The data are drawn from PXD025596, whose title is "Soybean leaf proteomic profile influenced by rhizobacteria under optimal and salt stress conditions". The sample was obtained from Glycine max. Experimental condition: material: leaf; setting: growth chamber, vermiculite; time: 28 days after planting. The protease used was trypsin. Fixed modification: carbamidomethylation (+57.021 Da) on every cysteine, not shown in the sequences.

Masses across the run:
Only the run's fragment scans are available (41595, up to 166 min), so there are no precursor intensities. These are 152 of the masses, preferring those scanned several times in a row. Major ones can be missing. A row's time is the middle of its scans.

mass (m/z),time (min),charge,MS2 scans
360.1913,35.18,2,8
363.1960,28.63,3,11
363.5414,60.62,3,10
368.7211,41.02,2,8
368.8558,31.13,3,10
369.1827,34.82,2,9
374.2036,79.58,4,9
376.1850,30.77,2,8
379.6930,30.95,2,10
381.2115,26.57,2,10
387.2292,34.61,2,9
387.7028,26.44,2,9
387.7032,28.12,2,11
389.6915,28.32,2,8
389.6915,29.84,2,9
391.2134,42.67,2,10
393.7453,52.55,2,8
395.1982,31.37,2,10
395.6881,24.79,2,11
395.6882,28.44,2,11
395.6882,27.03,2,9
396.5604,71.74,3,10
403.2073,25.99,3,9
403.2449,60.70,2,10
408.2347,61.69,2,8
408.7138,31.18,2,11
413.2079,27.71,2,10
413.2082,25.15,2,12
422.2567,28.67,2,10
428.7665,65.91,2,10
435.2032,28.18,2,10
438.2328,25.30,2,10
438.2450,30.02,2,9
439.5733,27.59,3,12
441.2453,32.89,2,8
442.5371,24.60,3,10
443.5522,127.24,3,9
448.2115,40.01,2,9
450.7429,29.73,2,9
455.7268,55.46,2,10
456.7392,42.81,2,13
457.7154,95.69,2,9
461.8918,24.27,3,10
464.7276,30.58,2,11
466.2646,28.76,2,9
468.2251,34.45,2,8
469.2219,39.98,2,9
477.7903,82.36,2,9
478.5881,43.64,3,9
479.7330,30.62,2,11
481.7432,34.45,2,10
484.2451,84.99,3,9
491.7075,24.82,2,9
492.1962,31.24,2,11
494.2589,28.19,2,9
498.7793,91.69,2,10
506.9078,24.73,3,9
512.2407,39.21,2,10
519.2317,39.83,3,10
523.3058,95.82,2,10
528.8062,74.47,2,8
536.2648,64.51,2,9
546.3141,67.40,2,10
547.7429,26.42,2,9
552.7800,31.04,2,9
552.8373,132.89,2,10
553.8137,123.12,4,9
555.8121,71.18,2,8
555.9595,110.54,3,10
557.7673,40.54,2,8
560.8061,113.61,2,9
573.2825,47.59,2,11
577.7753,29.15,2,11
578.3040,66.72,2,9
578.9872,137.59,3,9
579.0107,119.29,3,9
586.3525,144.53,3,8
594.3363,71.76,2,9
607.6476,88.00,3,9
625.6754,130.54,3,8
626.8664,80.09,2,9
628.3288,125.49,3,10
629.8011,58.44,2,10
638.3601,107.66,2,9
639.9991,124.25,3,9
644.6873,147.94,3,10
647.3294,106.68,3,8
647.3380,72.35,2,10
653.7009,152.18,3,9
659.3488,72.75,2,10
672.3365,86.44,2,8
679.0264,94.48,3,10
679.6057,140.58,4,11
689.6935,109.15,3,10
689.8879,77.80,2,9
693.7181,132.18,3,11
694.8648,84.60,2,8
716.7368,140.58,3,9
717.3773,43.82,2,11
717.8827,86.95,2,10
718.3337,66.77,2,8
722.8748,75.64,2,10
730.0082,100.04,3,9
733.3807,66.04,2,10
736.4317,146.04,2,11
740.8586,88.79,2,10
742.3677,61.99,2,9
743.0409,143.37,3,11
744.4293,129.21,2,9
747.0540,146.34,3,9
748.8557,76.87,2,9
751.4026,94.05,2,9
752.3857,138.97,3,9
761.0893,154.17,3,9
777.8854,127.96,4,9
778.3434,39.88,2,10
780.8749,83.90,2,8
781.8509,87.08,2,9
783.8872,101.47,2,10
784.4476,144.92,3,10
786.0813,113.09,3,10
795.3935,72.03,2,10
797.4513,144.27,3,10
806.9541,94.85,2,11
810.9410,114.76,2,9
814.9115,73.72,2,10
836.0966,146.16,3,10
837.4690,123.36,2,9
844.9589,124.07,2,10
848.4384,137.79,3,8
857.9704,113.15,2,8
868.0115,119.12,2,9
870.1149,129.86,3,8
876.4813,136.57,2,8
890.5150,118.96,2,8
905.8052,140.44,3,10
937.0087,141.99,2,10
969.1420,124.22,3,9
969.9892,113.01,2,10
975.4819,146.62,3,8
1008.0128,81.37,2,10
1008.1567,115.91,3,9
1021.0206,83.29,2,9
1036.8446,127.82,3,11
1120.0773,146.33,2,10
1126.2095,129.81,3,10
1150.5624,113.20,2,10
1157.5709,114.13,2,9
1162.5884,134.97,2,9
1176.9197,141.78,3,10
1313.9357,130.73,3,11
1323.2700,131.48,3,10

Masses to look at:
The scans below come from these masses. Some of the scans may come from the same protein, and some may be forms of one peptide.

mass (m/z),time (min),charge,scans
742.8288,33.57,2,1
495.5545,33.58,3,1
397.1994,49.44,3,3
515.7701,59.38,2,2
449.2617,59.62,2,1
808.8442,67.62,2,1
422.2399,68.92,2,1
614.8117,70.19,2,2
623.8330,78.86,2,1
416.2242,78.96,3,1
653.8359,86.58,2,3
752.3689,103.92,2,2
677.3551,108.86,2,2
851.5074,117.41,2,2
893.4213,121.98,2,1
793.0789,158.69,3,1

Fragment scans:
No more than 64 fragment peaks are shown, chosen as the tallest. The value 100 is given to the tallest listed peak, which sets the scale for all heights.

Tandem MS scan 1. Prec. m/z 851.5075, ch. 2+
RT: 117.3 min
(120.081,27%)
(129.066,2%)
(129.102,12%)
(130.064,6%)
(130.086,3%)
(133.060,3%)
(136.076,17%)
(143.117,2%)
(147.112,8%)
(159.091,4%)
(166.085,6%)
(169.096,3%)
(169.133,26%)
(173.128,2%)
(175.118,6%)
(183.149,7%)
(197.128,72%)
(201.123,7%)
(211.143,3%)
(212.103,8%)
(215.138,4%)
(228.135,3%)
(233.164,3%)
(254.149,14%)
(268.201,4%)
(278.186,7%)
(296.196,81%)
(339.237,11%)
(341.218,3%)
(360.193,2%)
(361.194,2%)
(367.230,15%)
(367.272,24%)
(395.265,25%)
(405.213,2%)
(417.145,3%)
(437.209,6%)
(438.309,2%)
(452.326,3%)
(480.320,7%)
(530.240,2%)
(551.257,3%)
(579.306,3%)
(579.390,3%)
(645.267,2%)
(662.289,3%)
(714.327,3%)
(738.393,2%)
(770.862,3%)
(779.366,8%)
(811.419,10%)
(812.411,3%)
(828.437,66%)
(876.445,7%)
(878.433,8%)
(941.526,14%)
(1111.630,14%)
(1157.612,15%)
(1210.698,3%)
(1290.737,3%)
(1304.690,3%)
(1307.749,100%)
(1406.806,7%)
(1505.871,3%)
Candidate sequences: {"VPVVPVGLLPPSMQIR": "99%"}
From: Soyasaponin III rhamnosyltransferase (GmSGT3, D4Q9Z5)
Fragment annotation:
- 175.118: y(1)
- 828.437: y(7)
- 941.526: y(8)
- 1111.630: y(10)
- 1210.698: y(11)
- 1307.749: y(12)
- 1406.806: y(13)
- 1505.871: y(14)
- 197.128: b(2)
- 296.196: b(3)
- 395.265: b(4)
- 811.419: y(7)-NH3
- 1290.737: y(12)-NH3
- 278.186: b(3)-H2O
- 169.133: a(2)
- 268.201: a(3)
- 367.272: a(4)
- 183.149: internal-LP-CO
- 211.143: internal-LP
- 254.149: internal-PVG
- 480.320: internal-PVGLL

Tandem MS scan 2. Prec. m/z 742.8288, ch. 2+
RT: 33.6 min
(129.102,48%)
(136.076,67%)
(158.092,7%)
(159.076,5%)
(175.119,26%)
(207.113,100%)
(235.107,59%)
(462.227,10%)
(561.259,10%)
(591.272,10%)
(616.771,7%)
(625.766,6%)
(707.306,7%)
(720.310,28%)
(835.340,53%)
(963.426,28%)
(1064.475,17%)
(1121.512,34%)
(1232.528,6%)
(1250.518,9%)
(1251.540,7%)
Candidate sequences: {"AYEGTKDEETGER": "99%"}
From: Soyasaponin III rhamnosyltransferase (GmSGT3, D4Q9Z5)
Fragment annotation:
- 175.119: y(1)
- 462.227: y(4)
- 591.272: y(5)
- 720.310: y(6)
- 835.340: y(7)
- 963.426: y(8)
- 1064.475: y(9)
- 1121.512: y(10)
- 561.259: y(10)++
- 625.766: y(11)++
- 707.306: y(12)++
- 235.107: b(2)
- 158.092: y(1)-NH3
- 1232.528: y(11)-H2O
- 616.771: y(11)-H2O++
- 207.113: a(2)
- 159.076: internal-GT
- 136.076: immonium Y

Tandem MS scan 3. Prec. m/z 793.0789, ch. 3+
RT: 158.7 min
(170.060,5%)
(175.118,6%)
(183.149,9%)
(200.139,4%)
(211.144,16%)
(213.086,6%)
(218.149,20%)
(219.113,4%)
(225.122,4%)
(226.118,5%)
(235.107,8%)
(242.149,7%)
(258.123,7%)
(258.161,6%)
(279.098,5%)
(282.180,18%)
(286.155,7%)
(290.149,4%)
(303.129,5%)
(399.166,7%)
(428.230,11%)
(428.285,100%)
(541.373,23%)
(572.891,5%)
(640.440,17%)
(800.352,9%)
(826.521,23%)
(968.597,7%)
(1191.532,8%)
Candidate sequences: {"TSNPDWVLYDFAAAWVIPIAK": "90%"}
From: Soyasaponin III rhamnosyltransferase (GmSGT3, D4Q9Z5)
Fragment annotation:
- 218.149: y(2)
- 428.285: y(4)
- 541.373: y(5)
- 640.440: y(6)
- 826.521: y(7)
- 968.597: y(9)
- 303.129: b(3)
- 800.352: b(7)
- 1191.532: b(10)
- 200.139: y(2)-H2O
- 183.149: internal-IP-CO
- 211.144: internal-IP
- 213.086: internal-PD
- 219.113: internal-FA
- 258.123: internal-AW
- 258.161: internal-WV-CO
- 279.098: internal-YD
- 282.180: internal-PIA
- 286.155: internal-WV
- 290.149: internal-FAA
- 399.166: internal-PDW
- 428.230: internal-AAWV

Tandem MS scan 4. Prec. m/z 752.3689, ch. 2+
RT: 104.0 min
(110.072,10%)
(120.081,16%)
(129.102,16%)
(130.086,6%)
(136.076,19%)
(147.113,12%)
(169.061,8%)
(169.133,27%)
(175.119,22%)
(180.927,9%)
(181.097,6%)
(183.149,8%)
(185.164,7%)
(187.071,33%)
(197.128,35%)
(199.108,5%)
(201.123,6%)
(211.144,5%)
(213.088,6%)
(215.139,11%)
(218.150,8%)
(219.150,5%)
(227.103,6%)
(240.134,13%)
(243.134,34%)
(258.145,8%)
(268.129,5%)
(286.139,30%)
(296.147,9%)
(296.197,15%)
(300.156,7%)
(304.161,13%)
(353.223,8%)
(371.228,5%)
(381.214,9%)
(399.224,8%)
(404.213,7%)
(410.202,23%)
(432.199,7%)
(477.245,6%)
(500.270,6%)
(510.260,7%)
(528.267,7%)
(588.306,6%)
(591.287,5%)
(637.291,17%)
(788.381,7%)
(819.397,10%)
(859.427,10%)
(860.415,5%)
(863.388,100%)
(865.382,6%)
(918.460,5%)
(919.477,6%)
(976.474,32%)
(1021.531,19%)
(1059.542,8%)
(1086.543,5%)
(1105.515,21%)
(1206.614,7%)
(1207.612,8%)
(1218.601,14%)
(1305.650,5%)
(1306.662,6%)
Candidate sequences: {"EGVLELPEGFEER": "99%"}
From: Soyasaponin III rhamnosyltransferase (GmSGT3, D4Q9Z5)
Fragment annotation:
- 175.119: y(1)
- 304.161: y(2)
- 637.291: y(5)
- 863.388: y(7)
- 432.199: y(7)++
- 976.474: y(8)
- 1105.515: y(9)
- 1218.601: y(10)
- 187.071: b(2)
- 286.139: b(3)
- 399.224: b(4)
- 528.267: b(5)
- 169.061: b(2)-H2O
- 268.129: b(3)-H2O
- 381.214: b(4)-H2O
- 510.260: b(5)-H2O
- 258.145: a(3)
- 371.228: a(4)
- 500.270: a(5)
- 183.149: internal-LP-CO
- 199.108: internal-PE-CO
- 211.144: internal-LP
- 215.139: internal-LE-CO
- 227.103: internal-PE
- 243.134: internal-LE
- 120.081: immonium F

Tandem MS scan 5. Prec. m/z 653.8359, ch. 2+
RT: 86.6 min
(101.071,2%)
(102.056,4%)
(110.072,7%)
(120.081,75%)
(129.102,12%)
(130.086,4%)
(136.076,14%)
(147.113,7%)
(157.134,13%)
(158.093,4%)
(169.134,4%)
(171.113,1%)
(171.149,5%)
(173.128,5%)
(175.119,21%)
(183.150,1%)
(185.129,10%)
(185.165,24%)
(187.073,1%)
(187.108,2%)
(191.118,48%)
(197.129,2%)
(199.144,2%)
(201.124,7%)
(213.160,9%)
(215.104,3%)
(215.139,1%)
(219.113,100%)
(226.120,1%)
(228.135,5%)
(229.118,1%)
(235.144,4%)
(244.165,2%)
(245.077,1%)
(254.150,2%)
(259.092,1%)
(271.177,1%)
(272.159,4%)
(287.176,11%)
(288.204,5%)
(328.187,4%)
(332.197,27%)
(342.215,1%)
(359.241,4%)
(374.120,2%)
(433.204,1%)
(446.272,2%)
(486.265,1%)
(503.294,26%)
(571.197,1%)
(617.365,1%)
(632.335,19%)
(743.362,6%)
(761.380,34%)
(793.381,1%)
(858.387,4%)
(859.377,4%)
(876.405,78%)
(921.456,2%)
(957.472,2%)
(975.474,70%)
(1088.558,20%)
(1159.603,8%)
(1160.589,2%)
Candidate sequences: {"FAIVDEEGSALR": "99%"}
From: Soyasaponin III rhamnosyltransferase (GmSGT3, D4Q9Z5)
Fragment annotation:
- 175.119: y(1)
- 288.204: y(2)
- 359.241: y(3)
- 446.272: y(4)
- 503.294: y(5)
- 632.335: y(6)
- 761.380: y(7)
- 876.405: y(8)
- 975.474: y(9)
- 1088.558: y(10)
- 1159.603: y(11)
- 219.113: b(2)
- 332.197: b(3)
- 158.093: y(1)-NH3
- 271.177: y(2)-NH3
- 342.215: y(3)-NH3
- 486.265: y(5)-NH3
- 743.362: y(7)-H2O
- 858.387: y(8)-H2O
- 859.377: y(8)-NH3
- 957.472: y(9)-H2O
- 191.118: a(2)
- 157.134: internal-AI-CO
- 185.129: internal-AI
- 185.165: internal-IV-CO
- 187.073: internal-EG
- 187.108: internal-VD-CO
- 213.160: internal-IV
- 215.104: internal-VD
- 245.077: internal-DE
- 254.150: internal-SAL-H2O
- 259.092: internal-EE
- 272.159: internal-SAL
- 328.187: internal-IVD
- 374.120: internal-DEE
- 102.056: immonium E
- 120.081: immonium F

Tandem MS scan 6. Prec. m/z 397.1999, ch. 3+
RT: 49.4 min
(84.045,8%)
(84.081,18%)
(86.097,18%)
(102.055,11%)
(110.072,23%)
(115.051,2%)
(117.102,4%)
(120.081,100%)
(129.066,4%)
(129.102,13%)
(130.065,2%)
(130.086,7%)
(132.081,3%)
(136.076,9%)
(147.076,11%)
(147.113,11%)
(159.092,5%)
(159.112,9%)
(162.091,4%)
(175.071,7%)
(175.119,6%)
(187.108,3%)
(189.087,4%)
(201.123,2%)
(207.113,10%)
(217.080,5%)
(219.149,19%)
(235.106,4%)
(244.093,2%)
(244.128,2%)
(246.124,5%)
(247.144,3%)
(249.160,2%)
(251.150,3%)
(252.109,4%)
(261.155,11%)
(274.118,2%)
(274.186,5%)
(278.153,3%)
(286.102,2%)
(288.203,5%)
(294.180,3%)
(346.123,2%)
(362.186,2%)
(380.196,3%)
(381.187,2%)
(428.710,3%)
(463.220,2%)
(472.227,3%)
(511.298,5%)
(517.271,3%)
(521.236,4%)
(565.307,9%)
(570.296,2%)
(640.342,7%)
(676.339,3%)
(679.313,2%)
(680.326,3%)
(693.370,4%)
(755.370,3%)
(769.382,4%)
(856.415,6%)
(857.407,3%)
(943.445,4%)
Candidate sequences: {"VFSSEELHNK": "99%"}
From: Soyasaponin III rhamnosyltransferase (GmSGT3, D4Q9Z5)
Fragment annotation:
- 147.113: y(1)
- 261.155: y(2)
- 511.298: y(4)
- 640.342: y(5)
- 769.382: y(6)
- 856.415: y(7)
- 428.710: y(7)++
- 943.445: y(8)
- 472.227: y(8)++
- 247.144: b(2)
- 129.102: y(1)-H2O
- 130.086: y(1)-NH3
- 244.128: y(2)-NH3
- 381.187: y(3)-NH3
- 463.220: y(8)-H2O++
- 219.149: a(2)
- 147.076: internal-SS-CO
- 175.071: internal-SS
- 189.087: internal-SE-CO
- 207.113: internal-FS-CO
- 217.080: internal-SE
- 235.106: internal-FS
- 251.150: internal-LH
- 252.109: internal-HN
- 346.123: internal-SEE
- 84.045: immonium E-H2O
- 84.081: immonium K-NH3
- 86.097: immonium L/I
- 102.055: immonium E
- 110.072: immonium H
- 120.081: immonium F

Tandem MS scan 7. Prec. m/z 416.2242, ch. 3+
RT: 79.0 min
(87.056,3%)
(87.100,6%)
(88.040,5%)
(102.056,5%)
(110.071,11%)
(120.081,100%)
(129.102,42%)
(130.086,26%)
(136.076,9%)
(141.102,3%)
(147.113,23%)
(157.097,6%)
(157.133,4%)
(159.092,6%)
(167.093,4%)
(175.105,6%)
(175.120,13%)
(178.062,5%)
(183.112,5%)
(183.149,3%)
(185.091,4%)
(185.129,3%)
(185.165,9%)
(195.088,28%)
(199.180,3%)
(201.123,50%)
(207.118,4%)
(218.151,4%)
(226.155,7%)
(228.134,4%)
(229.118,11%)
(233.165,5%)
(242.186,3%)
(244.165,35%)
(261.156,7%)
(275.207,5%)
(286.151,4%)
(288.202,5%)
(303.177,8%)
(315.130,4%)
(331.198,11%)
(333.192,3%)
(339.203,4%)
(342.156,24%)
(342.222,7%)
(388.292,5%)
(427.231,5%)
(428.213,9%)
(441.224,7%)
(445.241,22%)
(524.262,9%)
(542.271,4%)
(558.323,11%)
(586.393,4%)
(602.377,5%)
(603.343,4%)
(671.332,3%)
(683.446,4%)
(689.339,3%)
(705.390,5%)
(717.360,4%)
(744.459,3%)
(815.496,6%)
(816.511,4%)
Candidate sequences: {"GHFVTFINSPK": "99%"}
From: Soyasaponin III rhamnosyltransferase (GmSGT3, D4Q9Z5)
Fragment annotation:
- 147.113: y(1)
- 244.165: y(2)
- 331.198: y(3)
- 445.241: y(4)
- 558.323: y(5)
- 705.390: y(6)
- 195.088: b(2)
- 342.156: b(3)
- 441.224: b(4)
- 542.271: b(5)
- 689.339: b(6)
- 129.102: y(1)-H2O
- 130.086: y(1)-NH3
- 226.155: y(2)-H2O
- 157.097: y(3)-H2O++
- 427.231: y(4)-H2O
- 428.213: y(4)-NH3
- 524.262: b(5)-H2O
- 671.332: b(6)-H2O
- 167.093: a(2)
- 183.112: internal-VT-H2O
- 185.091: internal-SP
- 201.123: internal-VT
- 228.134: internal-IN
- 87.056: immonium N
- 110.071: immonium H
- 120.081: immonium F

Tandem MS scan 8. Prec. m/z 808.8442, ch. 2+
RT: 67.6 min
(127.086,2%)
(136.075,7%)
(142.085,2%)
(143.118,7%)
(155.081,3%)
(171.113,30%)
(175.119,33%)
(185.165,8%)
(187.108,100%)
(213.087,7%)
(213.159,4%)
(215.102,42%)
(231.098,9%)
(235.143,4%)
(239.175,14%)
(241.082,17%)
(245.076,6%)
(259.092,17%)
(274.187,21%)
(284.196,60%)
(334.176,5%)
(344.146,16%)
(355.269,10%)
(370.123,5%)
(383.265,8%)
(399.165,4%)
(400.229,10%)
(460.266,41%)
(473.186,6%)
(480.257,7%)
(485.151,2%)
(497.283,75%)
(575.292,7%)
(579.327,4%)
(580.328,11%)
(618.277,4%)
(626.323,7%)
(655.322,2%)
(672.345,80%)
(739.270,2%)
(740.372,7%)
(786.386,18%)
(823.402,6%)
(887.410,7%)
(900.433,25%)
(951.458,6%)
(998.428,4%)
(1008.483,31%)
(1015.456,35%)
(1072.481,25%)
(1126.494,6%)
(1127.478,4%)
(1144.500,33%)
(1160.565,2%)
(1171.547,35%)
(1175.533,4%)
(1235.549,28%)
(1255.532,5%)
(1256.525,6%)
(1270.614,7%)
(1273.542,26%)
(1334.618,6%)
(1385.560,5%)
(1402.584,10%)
Candidate sequences: {"DVEEEDNNPDWVR": "99%"}
From: Soyasaponin III rhamnosyltransferase (GmSGT3, D4Q9Z5)
Fragment annotation:
- 175.119: y(1)
- 274.187: y(2)
- 460.266: y(3)
- 575.292: y(4)
- 672.345: y(5)
- 786.386: y(6)
- 900.433: y(7)
- 1015.456: y(8)
- 1144.500: y(9)
- 1273.542: y(10)
- 1402.584: y(11)
- 215.102: b(2)
- 344.146: b(3)
- 473.186: b(4)
- 655.322: y(5)-NH3
- 998.428: y(8)-NH3
- 1126.494: y(9)-H2O
- 1127.478: y(9)-NH3
- 1255.532: y(10)-H2O
- 1256.525: y(10)-NH3
- 1385.560: y(11)-NH3
- 187.108: a(2)
- 213.087: internal-PD
- 231.098: internal-EE-CO
- 241.082: internal-EE-H2O
- 245.076: internal-ED
- 259.092: internal-EE
- 399.165: internal-PDW
Another precursor seems to contribute: VALVYGQM[Oxidation]NEPPGAR (2+), giving b(2) 171.113, b(3) 284.196, b(4) 383.265, y(4) 400.229, y(5) 497.283, y(6) 626.323, y(7) 740.372, y(10) 1072.481, y(11) 1235.549, y(12) 1334.618

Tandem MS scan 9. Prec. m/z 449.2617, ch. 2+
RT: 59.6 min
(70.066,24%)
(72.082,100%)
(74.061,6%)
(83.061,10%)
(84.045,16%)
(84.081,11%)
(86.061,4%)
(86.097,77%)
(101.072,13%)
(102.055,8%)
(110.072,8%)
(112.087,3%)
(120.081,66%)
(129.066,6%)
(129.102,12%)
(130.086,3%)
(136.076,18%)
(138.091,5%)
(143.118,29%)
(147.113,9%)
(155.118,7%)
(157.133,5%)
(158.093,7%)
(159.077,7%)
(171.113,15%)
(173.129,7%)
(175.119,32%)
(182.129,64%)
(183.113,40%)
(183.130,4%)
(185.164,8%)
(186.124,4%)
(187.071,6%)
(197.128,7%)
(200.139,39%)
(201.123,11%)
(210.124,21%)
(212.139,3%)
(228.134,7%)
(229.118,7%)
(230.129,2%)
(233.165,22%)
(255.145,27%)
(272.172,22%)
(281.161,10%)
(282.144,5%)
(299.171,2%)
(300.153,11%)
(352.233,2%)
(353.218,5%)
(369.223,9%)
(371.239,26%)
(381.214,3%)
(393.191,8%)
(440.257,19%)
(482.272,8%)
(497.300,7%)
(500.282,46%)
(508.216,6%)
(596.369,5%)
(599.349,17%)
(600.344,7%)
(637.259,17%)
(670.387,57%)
Candidate sequences: {"QVAVEVPR": "99%"}
From: Soyasaponin III rhamnosyltransferase (GmSGT3, D4Q9Z5)
Fragment annotation:
- 175.119: y(1)
- 272.172: y(2)
- 371.239: y(3)
- 500.282: y(4)
- 599.349: y(5)
- 670.387: y(6)
- 228.134: b(2)
- 299.171: b(3)
- 158.093: y(1)-NH3
- 255.145: y(2)-NH3
- 482.272: y(4)-H2O
- 210.124: b(2)-H2O
- 281.161: b(3)-H2O
- 282.144: b(3)-NH3
- 381.214: b(4)-NH3
- 101.072: a(1)
- 200.139: a(2)
- 440.257: precursor-H2O++
- 143.118: internal-VA-CO
- 171.113: internal-VA
- 197.128: internal-VP
- 201.123: internal-VE-CO
- 229.118: internal-VE
- 300.153: internal-AVE
- 70.066: immonium P
- 72.082: immonium V
- 84.045: immonium E-H2O
- 102.055: immonium E
- 112.087: immonium R-NH3

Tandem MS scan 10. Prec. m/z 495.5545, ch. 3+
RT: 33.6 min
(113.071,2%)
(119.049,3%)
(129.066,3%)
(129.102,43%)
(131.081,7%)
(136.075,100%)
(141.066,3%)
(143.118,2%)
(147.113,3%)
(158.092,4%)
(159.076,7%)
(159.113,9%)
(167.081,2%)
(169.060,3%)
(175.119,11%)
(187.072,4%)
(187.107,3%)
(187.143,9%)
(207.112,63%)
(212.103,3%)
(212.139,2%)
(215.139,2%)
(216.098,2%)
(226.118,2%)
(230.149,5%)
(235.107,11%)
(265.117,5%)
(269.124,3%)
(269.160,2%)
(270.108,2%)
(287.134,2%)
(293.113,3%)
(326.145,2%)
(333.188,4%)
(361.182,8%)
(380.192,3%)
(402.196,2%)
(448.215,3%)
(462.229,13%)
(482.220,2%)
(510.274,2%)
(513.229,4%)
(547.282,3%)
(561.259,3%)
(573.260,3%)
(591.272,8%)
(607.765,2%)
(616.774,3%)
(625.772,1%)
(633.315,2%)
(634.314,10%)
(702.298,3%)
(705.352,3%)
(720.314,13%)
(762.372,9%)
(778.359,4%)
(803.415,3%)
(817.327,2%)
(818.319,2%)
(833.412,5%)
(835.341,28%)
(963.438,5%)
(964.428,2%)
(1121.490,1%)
The same neutral mass as scan 2, in a different charge state and at about the same time. Shared peaks include scan 2's y(1), y(4), y(5), y(6), y(7), y(8), y(10)++ and y(11)++.
Candidate sequences: {"AYEGTKDEETGER": "99%"}
From: Soyasaponin III rhamnosyltransferase (GmSGT3, D4Q9Z5)
Fragment annotation:
- 175.119: y(1)
- 361.182: y(3)
- 462.229: y(4)
- 591.272: y(5)
- 720.314: y(6)
- 835.341: y(7)
- 963.438: y(8)
- 482.220: y(8)++
- 561.259: y(10)++
- 625.772: y(11)++
- 235.107: b(2)
- 158.092: y(1)-NH3
- 287.134: y(2)-NH3
- 573.260: y(5)-H2O
- 702.298: y(6)-H2O
- 817.327: y(7)-H2O
- 818.319: y(7)-NH3
- 616.774: y(11)-H2O++
- 207.112: a(2)
- 131.081: internal-GT-CO
- 141.066: internal-GT-H2O
- 159.076: internal-GT
- 169.060: internal-EG-H2O
- 187.072: internal-EG
- 212.139: internal-TK-H2O
- 230.149: internal-TK
- 265.117: internal-YE-CO
- 293.113: internal-YE
- 402.196: internal-GTKD
- 136.075: immonium Y

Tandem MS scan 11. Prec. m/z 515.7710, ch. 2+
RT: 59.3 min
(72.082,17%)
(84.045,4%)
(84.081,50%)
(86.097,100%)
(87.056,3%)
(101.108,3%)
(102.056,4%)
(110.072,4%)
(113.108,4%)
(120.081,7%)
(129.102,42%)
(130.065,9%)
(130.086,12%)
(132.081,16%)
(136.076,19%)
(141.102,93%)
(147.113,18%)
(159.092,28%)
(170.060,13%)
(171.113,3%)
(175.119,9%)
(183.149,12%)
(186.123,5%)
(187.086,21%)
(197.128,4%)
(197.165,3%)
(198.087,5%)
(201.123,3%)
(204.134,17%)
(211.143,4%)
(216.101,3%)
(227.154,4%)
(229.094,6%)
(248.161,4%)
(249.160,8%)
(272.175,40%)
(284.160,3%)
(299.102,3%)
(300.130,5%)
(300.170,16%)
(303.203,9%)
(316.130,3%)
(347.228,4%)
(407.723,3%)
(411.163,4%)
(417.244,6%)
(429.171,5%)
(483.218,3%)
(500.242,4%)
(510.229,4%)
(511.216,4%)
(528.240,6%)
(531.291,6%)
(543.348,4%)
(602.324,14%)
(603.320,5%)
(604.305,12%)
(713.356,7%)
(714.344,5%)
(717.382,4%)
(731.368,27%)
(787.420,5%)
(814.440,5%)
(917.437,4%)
Candidate sequences: {"LWEANNVGK": "99%"}
From: Complex III subunit 9 (LOC100780417, C6TBQ2)
Fragment annotation:
- 147.113: y(1)
- 204.134: y(2)
- 303.203: y(3)
- 417.244: y(4)
- 531.291: y(5)
- 602.324: y(6)
- 731.368: y(7)
- 917.437: y(8)
- 300.170: b(2)
- 129.102: y(1)-H2O
- 130.086: y(1)-NH3
- 186.123: y(2)-H2O
- 713.356: y(7)-H2O
- 714.344: y(7)-NH3
- 272.175: a(2)
- 229.094: internal-NN
- 300.130: internal-ANN
- 316.130: internal-WE
- 429.171: internal-EANN
- 72.082: immonium V
- 84.045: immonium E-H2O
- 84.081: immonium K-NH3
- 86.097: immonium L/I
- 87.056: immonium N
- 101.108: immonium K
- 102.056: immonium E
- 159.092: immonium W

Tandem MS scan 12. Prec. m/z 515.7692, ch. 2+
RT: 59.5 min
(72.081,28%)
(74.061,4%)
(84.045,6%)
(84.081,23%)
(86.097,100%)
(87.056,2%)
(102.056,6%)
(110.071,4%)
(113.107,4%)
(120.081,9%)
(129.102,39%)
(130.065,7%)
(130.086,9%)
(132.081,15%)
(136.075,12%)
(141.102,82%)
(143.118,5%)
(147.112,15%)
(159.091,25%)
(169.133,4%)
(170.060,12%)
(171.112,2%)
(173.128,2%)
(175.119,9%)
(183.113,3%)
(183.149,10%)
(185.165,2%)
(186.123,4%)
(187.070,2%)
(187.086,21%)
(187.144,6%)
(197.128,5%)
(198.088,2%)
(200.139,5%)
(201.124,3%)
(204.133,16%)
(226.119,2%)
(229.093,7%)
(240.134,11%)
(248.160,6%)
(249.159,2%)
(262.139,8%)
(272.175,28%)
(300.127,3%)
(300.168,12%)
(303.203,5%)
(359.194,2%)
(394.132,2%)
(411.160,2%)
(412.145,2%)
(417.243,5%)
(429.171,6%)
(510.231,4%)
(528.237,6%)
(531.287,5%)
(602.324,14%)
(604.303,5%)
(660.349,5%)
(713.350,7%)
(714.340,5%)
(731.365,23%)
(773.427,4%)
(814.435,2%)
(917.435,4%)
The same precursor as scan 11 and at about the same time. The peaks in common include that scan's b(2), y(1), y(2), y(3), y(4), y(5), y(6) and y(7).
Candidate sequences: {"LWEANNVGK": "99%"}
From: Complex III subunit 9 (LOC100780417, C6TBQ2)
Fragment annotation:
- 147.112: y(1)
- 204.133: y(2)
- 303.203: y(3)
- 417.243: y(4)
- 531.287: y(5)
- 602.324: y(6)
- 731.365: y(7)
- 300.168: b(2)
- 129.102: y(1)-H2O
- 130.086: y(1)-NH3
- 186.123: y(2)-H2O
- 713.350: y(7)-H2O
- 714.340: y(7)-NH3
- 272.175: a(2)
- 229.093: internal-NN
- 300.127: internal-ANN
- 429.171: internal-EANN
- 72.081: immonium V
- 84.045: immonium E-H2O
- 84.081: immonium K-NH3
- 86.097: immonium L/I
- 87.056: immonium N
- 102.056: immonium E
- 159.091: immonium W

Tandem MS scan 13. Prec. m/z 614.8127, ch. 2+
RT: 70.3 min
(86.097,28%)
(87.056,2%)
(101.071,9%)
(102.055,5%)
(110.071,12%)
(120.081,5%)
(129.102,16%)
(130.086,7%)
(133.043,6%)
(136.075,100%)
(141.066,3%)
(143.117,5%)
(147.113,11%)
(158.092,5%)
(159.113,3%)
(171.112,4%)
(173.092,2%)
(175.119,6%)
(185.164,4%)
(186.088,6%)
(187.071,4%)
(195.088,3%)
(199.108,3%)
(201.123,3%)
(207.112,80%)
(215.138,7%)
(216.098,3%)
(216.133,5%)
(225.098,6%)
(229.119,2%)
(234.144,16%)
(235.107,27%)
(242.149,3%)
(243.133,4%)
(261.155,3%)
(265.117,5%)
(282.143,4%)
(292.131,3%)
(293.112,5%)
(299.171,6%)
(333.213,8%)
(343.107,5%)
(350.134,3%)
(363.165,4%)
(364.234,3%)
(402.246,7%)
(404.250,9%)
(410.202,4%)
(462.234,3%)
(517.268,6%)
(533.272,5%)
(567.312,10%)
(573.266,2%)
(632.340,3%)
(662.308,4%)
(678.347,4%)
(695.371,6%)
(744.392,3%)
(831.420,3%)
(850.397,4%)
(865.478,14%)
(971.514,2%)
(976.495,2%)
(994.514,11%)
Candidate sequences: {"AYEGLQYAVSK": "99%"}
From: Soyasaponin III rhamnosyltransferase (GmSGT3, D4Q9Z5)
Fragment annotation:
- 147.113: y(1)
- 234.144: y(2)
- 333.213: y(3)
- 404.250: y(4)
- 567.312: y(5)
- 695.371: y(6)
- 865.478: y(8)
- 994.514: y(9)
- 235.107: b(2)
- 662.308: b(6)
- 129.102: y(1)-H2O
- 130.086: y(1)-NH3
- 216.133: y(2)-H2O
- 678.347: y(6)-NH3
- 207.112: a(2)
- 143.117: internal-GL-CO
- 171.112: internal-GL
- 187.071: internal-EG
- 242.149: internal-LQ
- 265.117: internal-YE-CO
- 292.131: internal-QY
- 293.112: internal-YE
- 299.171: internal-GLQ
- 350.134: internal-YEG
- 363.165: internal-QYA
- 462.234: internal-GLQY
- 86.097: immonium L/I
- 101.071: immonium Q
- 102.055: immonium E
- 136.075: immonium Y

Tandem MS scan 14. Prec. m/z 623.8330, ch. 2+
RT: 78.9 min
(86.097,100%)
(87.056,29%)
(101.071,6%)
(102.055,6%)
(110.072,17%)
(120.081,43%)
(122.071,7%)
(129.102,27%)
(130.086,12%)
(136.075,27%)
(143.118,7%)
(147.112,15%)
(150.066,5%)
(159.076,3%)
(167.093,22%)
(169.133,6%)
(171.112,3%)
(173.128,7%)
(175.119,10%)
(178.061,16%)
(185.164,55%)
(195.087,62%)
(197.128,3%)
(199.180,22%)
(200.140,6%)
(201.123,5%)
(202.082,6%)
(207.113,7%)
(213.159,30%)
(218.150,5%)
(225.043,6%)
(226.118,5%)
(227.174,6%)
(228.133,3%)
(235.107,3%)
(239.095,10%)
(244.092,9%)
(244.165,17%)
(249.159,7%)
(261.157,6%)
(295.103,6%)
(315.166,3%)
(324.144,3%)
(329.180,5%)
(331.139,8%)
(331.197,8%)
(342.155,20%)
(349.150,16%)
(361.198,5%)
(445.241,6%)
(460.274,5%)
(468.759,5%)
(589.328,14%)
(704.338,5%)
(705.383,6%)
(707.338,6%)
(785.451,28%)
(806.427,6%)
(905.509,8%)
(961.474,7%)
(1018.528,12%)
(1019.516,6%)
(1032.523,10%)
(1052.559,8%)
The same neutral mass as scan 7, in a different charge state and at about the same time. Shared peaks include that scan's b(2), b(3), y(1), y(2), y(3), y(4) and y(6).
Candidate sequences: {"GHFVTFINSPK": "99%"}
From: Soyasaponin III rhamnosyltransferase (GmSGT3, D4Q9Z5)
Fragment annotation:
- 147.112: y(1)
- 244.165: y(2)
- 331.197: y(3)
- 445.241: y(4)
- 705.383: y(6)
- 806.427: y(7)
- 905.509: y(8)
- 1052.559: y(9)
- 195.087: b(2)
- 342.155: b(3)
- 129.102: y(1)-H2O
- 130.086: y(1)-NH3
- 324.144: b(3)-H2O
- 167.093: a(2)
- 173.128: internal-VT-CO
- 200.140: internal-IN-CO
- 201.123: internal-VT
- 202.082: internal-NS
- 228.133: internal-IN
- 261.157: internal-FI
- 315.166: internal-INS
- 86.097: immonium L/I
- 87.056: immonium N
- 110.072: immonium H
- 120.081: immonium F

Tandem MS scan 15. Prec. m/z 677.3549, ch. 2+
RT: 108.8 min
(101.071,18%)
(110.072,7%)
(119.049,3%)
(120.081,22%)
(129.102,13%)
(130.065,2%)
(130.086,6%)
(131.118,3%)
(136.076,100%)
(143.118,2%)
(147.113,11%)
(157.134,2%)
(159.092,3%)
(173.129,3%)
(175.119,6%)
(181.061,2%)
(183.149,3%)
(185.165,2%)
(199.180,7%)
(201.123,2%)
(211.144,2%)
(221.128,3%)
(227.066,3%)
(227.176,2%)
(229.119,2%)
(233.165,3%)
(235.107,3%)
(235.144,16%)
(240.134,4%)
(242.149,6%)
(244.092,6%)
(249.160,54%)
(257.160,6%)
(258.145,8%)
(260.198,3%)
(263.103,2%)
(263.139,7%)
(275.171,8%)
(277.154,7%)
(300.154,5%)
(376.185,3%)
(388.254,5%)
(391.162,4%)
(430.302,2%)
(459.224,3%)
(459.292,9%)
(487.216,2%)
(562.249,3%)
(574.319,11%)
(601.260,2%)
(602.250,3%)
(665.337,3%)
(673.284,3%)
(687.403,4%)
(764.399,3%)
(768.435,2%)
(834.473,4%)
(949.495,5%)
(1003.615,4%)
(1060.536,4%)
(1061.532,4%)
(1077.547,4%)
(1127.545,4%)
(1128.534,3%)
Candidate sequences: {"YIQDFIDALQK": "99%"}
From: Soyasaponin III rhamnosyltransferase (GmSGT3, D4Q9Z5)
Fragment annotation:
- 147.113: y(1)
- 275.171: y(2)
- 388.254: y(3)
- 459.292: y(4)
- 574.319: y(5)
- 687.403: y(6)
- 834.473: y(7)
- 949.495: y(8)
- 1077.547: y(9)
- 277.154: b(2)
- 129.102: y(1)-H2O
- 130.086: y(1)-NH3
- 257.160: y(2)-H2O
- 258.145: y(2)-NH3
- 1060.536: y(9)-NH3
- 1061.532: b(9)-H2O
- 249.160: a(2)
- 201.123: internal-ID-CO
- 229.119: internal-ID
- 235.107: internal-DF-CO
- 242.149: internal-IQ
- 244.092: internal-QD
- 263.103: internal-DF
- 300.154: internal-IDA
- 376.185: internal-DFI
- 391.162: internal-QDF
- 101.071: immonium Q
- 120.081: immonium F
- 136.076: immonium Y

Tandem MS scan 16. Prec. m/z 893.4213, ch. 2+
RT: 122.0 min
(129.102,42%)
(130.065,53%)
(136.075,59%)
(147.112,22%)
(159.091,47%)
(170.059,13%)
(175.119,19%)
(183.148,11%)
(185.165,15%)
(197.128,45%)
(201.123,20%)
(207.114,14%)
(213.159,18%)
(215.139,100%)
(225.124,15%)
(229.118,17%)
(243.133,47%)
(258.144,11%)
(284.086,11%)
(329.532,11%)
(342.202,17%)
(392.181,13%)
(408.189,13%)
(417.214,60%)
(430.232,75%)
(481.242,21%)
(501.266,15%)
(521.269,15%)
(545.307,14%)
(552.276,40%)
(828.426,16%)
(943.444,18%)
Candidate sequences: {"ELEGDWLDYLAGNYK": "90%"}
From: Soyasaponin III rhamnosyltransferase (GmSGT3, D4Q9Z5)
Fragment annotation:
- 147.112: y(1)
- 481.242: y(4)
- 552.276: y(5)
- 828.426: y(7)
- 943.444: y(8)
- 243.133: b(2)
- 129.102: y(1)-H2O
- 225.124: b(2)-H2O
- 215.139: a(2)
- 201.123: internal-LD-CO
- 229.118: internal-LD
- 392.181: internal-LDY
- 136.075: immonium Y
- 159.091: immonium W

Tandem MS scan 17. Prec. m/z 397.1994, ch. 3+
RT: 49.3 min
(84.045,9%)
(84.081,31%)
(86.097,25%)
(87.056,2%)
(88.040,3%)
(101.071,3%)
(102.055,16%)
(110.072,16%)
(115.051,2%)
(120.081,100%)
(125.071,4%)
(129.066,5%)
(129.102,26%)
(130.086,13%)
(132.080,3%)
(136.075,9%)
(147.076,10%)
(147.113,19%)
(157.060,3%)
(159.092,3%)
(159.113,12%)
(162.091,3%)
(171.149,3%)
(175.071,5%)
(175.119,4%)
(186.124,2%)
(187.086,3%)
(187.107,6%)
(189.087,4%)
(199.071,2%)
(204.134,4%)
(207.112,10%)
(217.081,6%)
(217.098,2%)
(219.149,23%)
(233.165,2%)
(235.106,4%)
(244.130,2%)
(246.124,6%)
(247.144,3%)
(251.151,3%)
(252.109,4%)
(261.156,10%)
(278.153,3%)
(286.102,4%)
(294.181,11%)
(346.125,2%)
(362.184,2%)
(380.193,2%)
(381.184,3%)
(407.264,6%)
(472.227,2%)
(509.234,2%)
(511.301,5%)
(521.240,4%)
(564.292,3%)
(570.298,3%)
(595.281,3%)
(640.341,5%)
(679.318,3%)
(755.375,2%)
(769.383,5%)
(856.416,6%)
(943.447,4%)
Same precursor as scan 6 and at about the same time. Recurring here: scan 6's y(1), y(2), y(4), y(5), y(6), y(7), y(8) and y(8)++.
Candidate sequences: {"VFSSEELHNK": "99%"}
From: Soyasaponin III rhamnosyltransferase (GmSGT3, D4Q9Z5)
Fragment annotation:
- 147.113: y(1)
- 261.156: y(2)
- 511.301: y(4)
- 640.341: y(5)
- 769.383: y(6)
- 856.416: y(7)
- 943.447: y(8)
- 472.227: y(8)++
- 247.144: b(2)
- 129.102: y(1)-H2O
- 130.086: y(1)-NH3
- 244.130: y(2)-NH3
- 381.184: y(3)-NH3
- 219.149: a(2)
- 147.076: internal-SS-CO
- 157.060: internal-SS-H2O
- 175.071: internal-SS
- 189.087: internal-SE-CO
- 199.071: internal-SE-H2O
- 207.112: internal-FS-CO
- 217.081: internal-SE
- 217.098: internal-FS-H2O
- 235.106: internal-FS
- 251.151: internal-LH
- 252.109: internal-HN
- 346.125: internal-SEE
- 362.184: internal-ELH-H2O
- 380.193: internal-ELH
- 509.234: internal-EELH
- 84.045: immonium E-H2O
- 84.081: immonium K-NH3
- 86.097: immonium L/I
- 87.056: immonium N
- 102.055: immonium E
- 110.072: immonium H
- 120.081: immonium F

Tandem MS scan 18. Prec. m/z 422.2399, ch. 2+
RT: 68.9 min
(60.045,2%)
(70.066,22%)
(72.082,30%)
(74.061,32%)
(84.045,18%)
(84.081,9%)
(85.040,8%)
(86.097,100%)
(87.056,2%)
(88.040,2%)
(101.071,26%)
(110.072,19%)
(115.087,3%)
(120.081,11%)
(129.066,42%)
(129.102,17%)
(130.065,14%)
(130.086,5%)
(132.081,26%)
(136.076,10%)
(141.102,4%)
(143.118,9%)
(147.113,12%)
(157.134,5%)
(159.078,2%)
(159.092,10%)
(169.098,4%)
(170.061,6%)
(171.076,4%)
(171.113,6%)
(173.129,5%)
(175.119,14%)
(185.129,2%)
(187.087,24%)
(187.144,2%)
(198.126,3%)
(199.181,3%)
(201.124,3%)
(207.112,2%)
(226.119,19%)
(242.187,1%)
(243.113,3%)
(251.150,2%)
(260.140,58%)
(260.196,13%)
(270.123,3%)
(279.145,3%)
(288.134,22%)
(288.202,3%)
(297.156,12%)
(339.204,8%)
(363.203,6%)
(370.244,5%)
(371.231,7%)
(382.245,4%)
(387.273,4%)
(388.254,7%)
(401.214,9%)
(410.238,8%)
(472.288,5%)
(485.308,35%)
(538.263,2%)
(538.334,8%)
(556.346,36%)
Candidate sequences: {"TWAPQLK": "99%"}
From: Soyasaponin III rhamnosyltransferase (GmSGT3, D4Q9Z5)
Fragment annotation:
- 147.113: y(1)
- 260.196: y(2)
- 388.254: y(3)
- 485.308: y(4)
- 556.346: y(5)
- 288.134: b(2)
- 129.102: y(1)-H2O
- 130.086: y(1)-NH3
- 242.187: y(2)-H2O
- 370.244: y(3)-H2O
- 371.231: y(3)-NH3
- 363.203: y(6)-NH3++
- 270.123: b(2)-H2O
- 74.061: a(1)
- 260.140: a(2)
- 141.102: internal-AP-CO
- 169.098: internal-AP
- 198.126: internal-PQ-CO
- 226.119: internal-PQ
- 297.156: internal-APQ
- 339.204: internal-PQL
- 410.238: internal-APQL
- 70.066: immonium P
- 84.045: immonium Q-NH3
- 84.081: immonium K-NH3
- 86.097: immonium L/I
- 101.071: immonium Q
- 159.092: immonium W

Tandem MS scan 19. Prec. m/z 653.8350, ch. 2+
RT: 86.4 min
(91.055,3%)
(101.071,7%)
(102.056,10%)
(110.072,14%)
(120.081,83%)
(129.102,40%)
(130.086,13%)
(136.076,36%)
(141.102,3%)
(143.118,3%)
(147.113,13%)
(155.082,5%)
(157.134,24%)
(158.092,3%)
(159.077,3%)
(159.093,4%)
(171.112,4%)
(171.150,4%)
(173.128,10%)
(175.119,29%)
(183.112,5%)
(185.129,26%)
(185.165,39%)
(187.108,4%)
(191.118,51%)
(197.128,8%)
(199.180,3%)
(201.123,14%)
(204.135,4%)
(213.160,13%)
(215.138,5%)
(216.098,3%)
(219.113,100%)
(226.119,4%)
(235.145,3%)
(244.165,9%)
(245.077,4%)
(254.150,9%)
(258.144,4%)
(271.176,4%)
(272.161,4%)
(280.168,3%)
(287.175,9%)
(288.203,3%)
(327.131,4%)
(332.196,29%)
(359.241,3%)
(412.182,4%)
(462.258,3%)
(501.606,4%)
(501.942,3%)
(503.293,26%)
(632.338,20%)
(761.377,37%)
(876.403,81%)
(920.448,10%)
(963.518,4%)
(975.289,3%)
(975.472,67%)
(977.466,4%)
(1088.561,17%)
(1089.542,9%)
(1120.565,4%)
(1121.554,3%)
Same precursor as scan 5 and at about the same time. Recurring here: that scan's y(2), y(3), y(5), y(6), y(7), y(8), y(9) and y(10).
Candidate sequences: {"FAIVDEEGSALR": "99%"}
From: Soyasaponin III rhamnosyltransferase (GmSGT3, D4Q9Z5)
Fragment annotation:
- 175.119: y(1)
- 288.203: y(2)
- 359.241: y(3)
- 503.293: y(5)
- 632.338: y(6)
- 761.377: y(7)
- 876.403: y(8)
- 975.472: y(9)
- 1088.561: y(10)
- 219.113: b(2)
- 332.196: b(3)
- 158.092: y(1)-NH3
- 271.176: y(2)-NH3
- 191.118: a(2)
- 157.134: internal-AI-CO
- 159.077: internal-SA
- 185.129: internal-AI
- 185.165: internal-IV-CO
- 213.160: internal-IV
- 216.098: internal-GSA
- 245.077: internal-DE
- 254.150: internal-SAL-H2O
- 272.161: internal-SAL
- 102.056: immonium E
- 120.081: immonium F

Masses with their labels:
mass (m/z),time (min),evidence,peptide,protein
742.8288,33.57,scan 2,AYEGTKDEETGER,GmSGT3
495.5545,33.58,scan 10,AYEGTKDEETGER,GmSGT3
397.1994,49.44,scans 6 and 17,VFSSEELHNK,GmSGT3
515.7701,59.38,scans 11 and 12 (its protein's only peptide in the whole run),LWEANNVGK,Complex III subunit 9 (C6TBQ2) (rests on one peptide)
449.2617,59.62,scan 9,QVAVEVPR,GmSGT3
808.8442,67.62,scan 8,DVEEEDNNPDWVR,GmSGT3
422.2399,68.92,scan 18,TWAPQLK,GmSGT3
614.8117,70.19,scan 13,AYEGLQYAVSK,GmSGT3
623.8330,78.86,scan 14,GHFVTFINSPK,GmSGT3
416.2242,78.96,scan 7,GHFVTFINSPK,GmSGT3
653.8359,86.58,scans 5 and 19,FAIVDEEGSALR,GmSGT3
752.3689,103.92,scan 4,EGVLELPEGFEER,GmSGT3
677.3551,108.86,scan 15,YIQDFIDALQK,GmSGT3
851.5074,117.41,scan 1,VPVVPVGLLPPSMQIR,GmSGT3
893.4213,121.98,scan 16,ELEGDWLDYLAGNYK,GmSGT3
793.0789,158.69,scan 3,TSNPDWVLYDFAAAWVIPIAK,GmSGT3

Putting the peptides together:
- Scans 1, 2, 3, 4, 5, 6, 7, 8, 9, 10, 13, 14, 15, 16, 17, 18 and 19: 13 peptides of Soyasaponin III rhamnosyltransferase (GmSGT3, D4Q9Z5). These scans cover residues 42-52, 102-112, 116-136, 194-206, 228-271, 323-335, 345-351, 400-407, 425-436 and 445-465 of its 472 residues.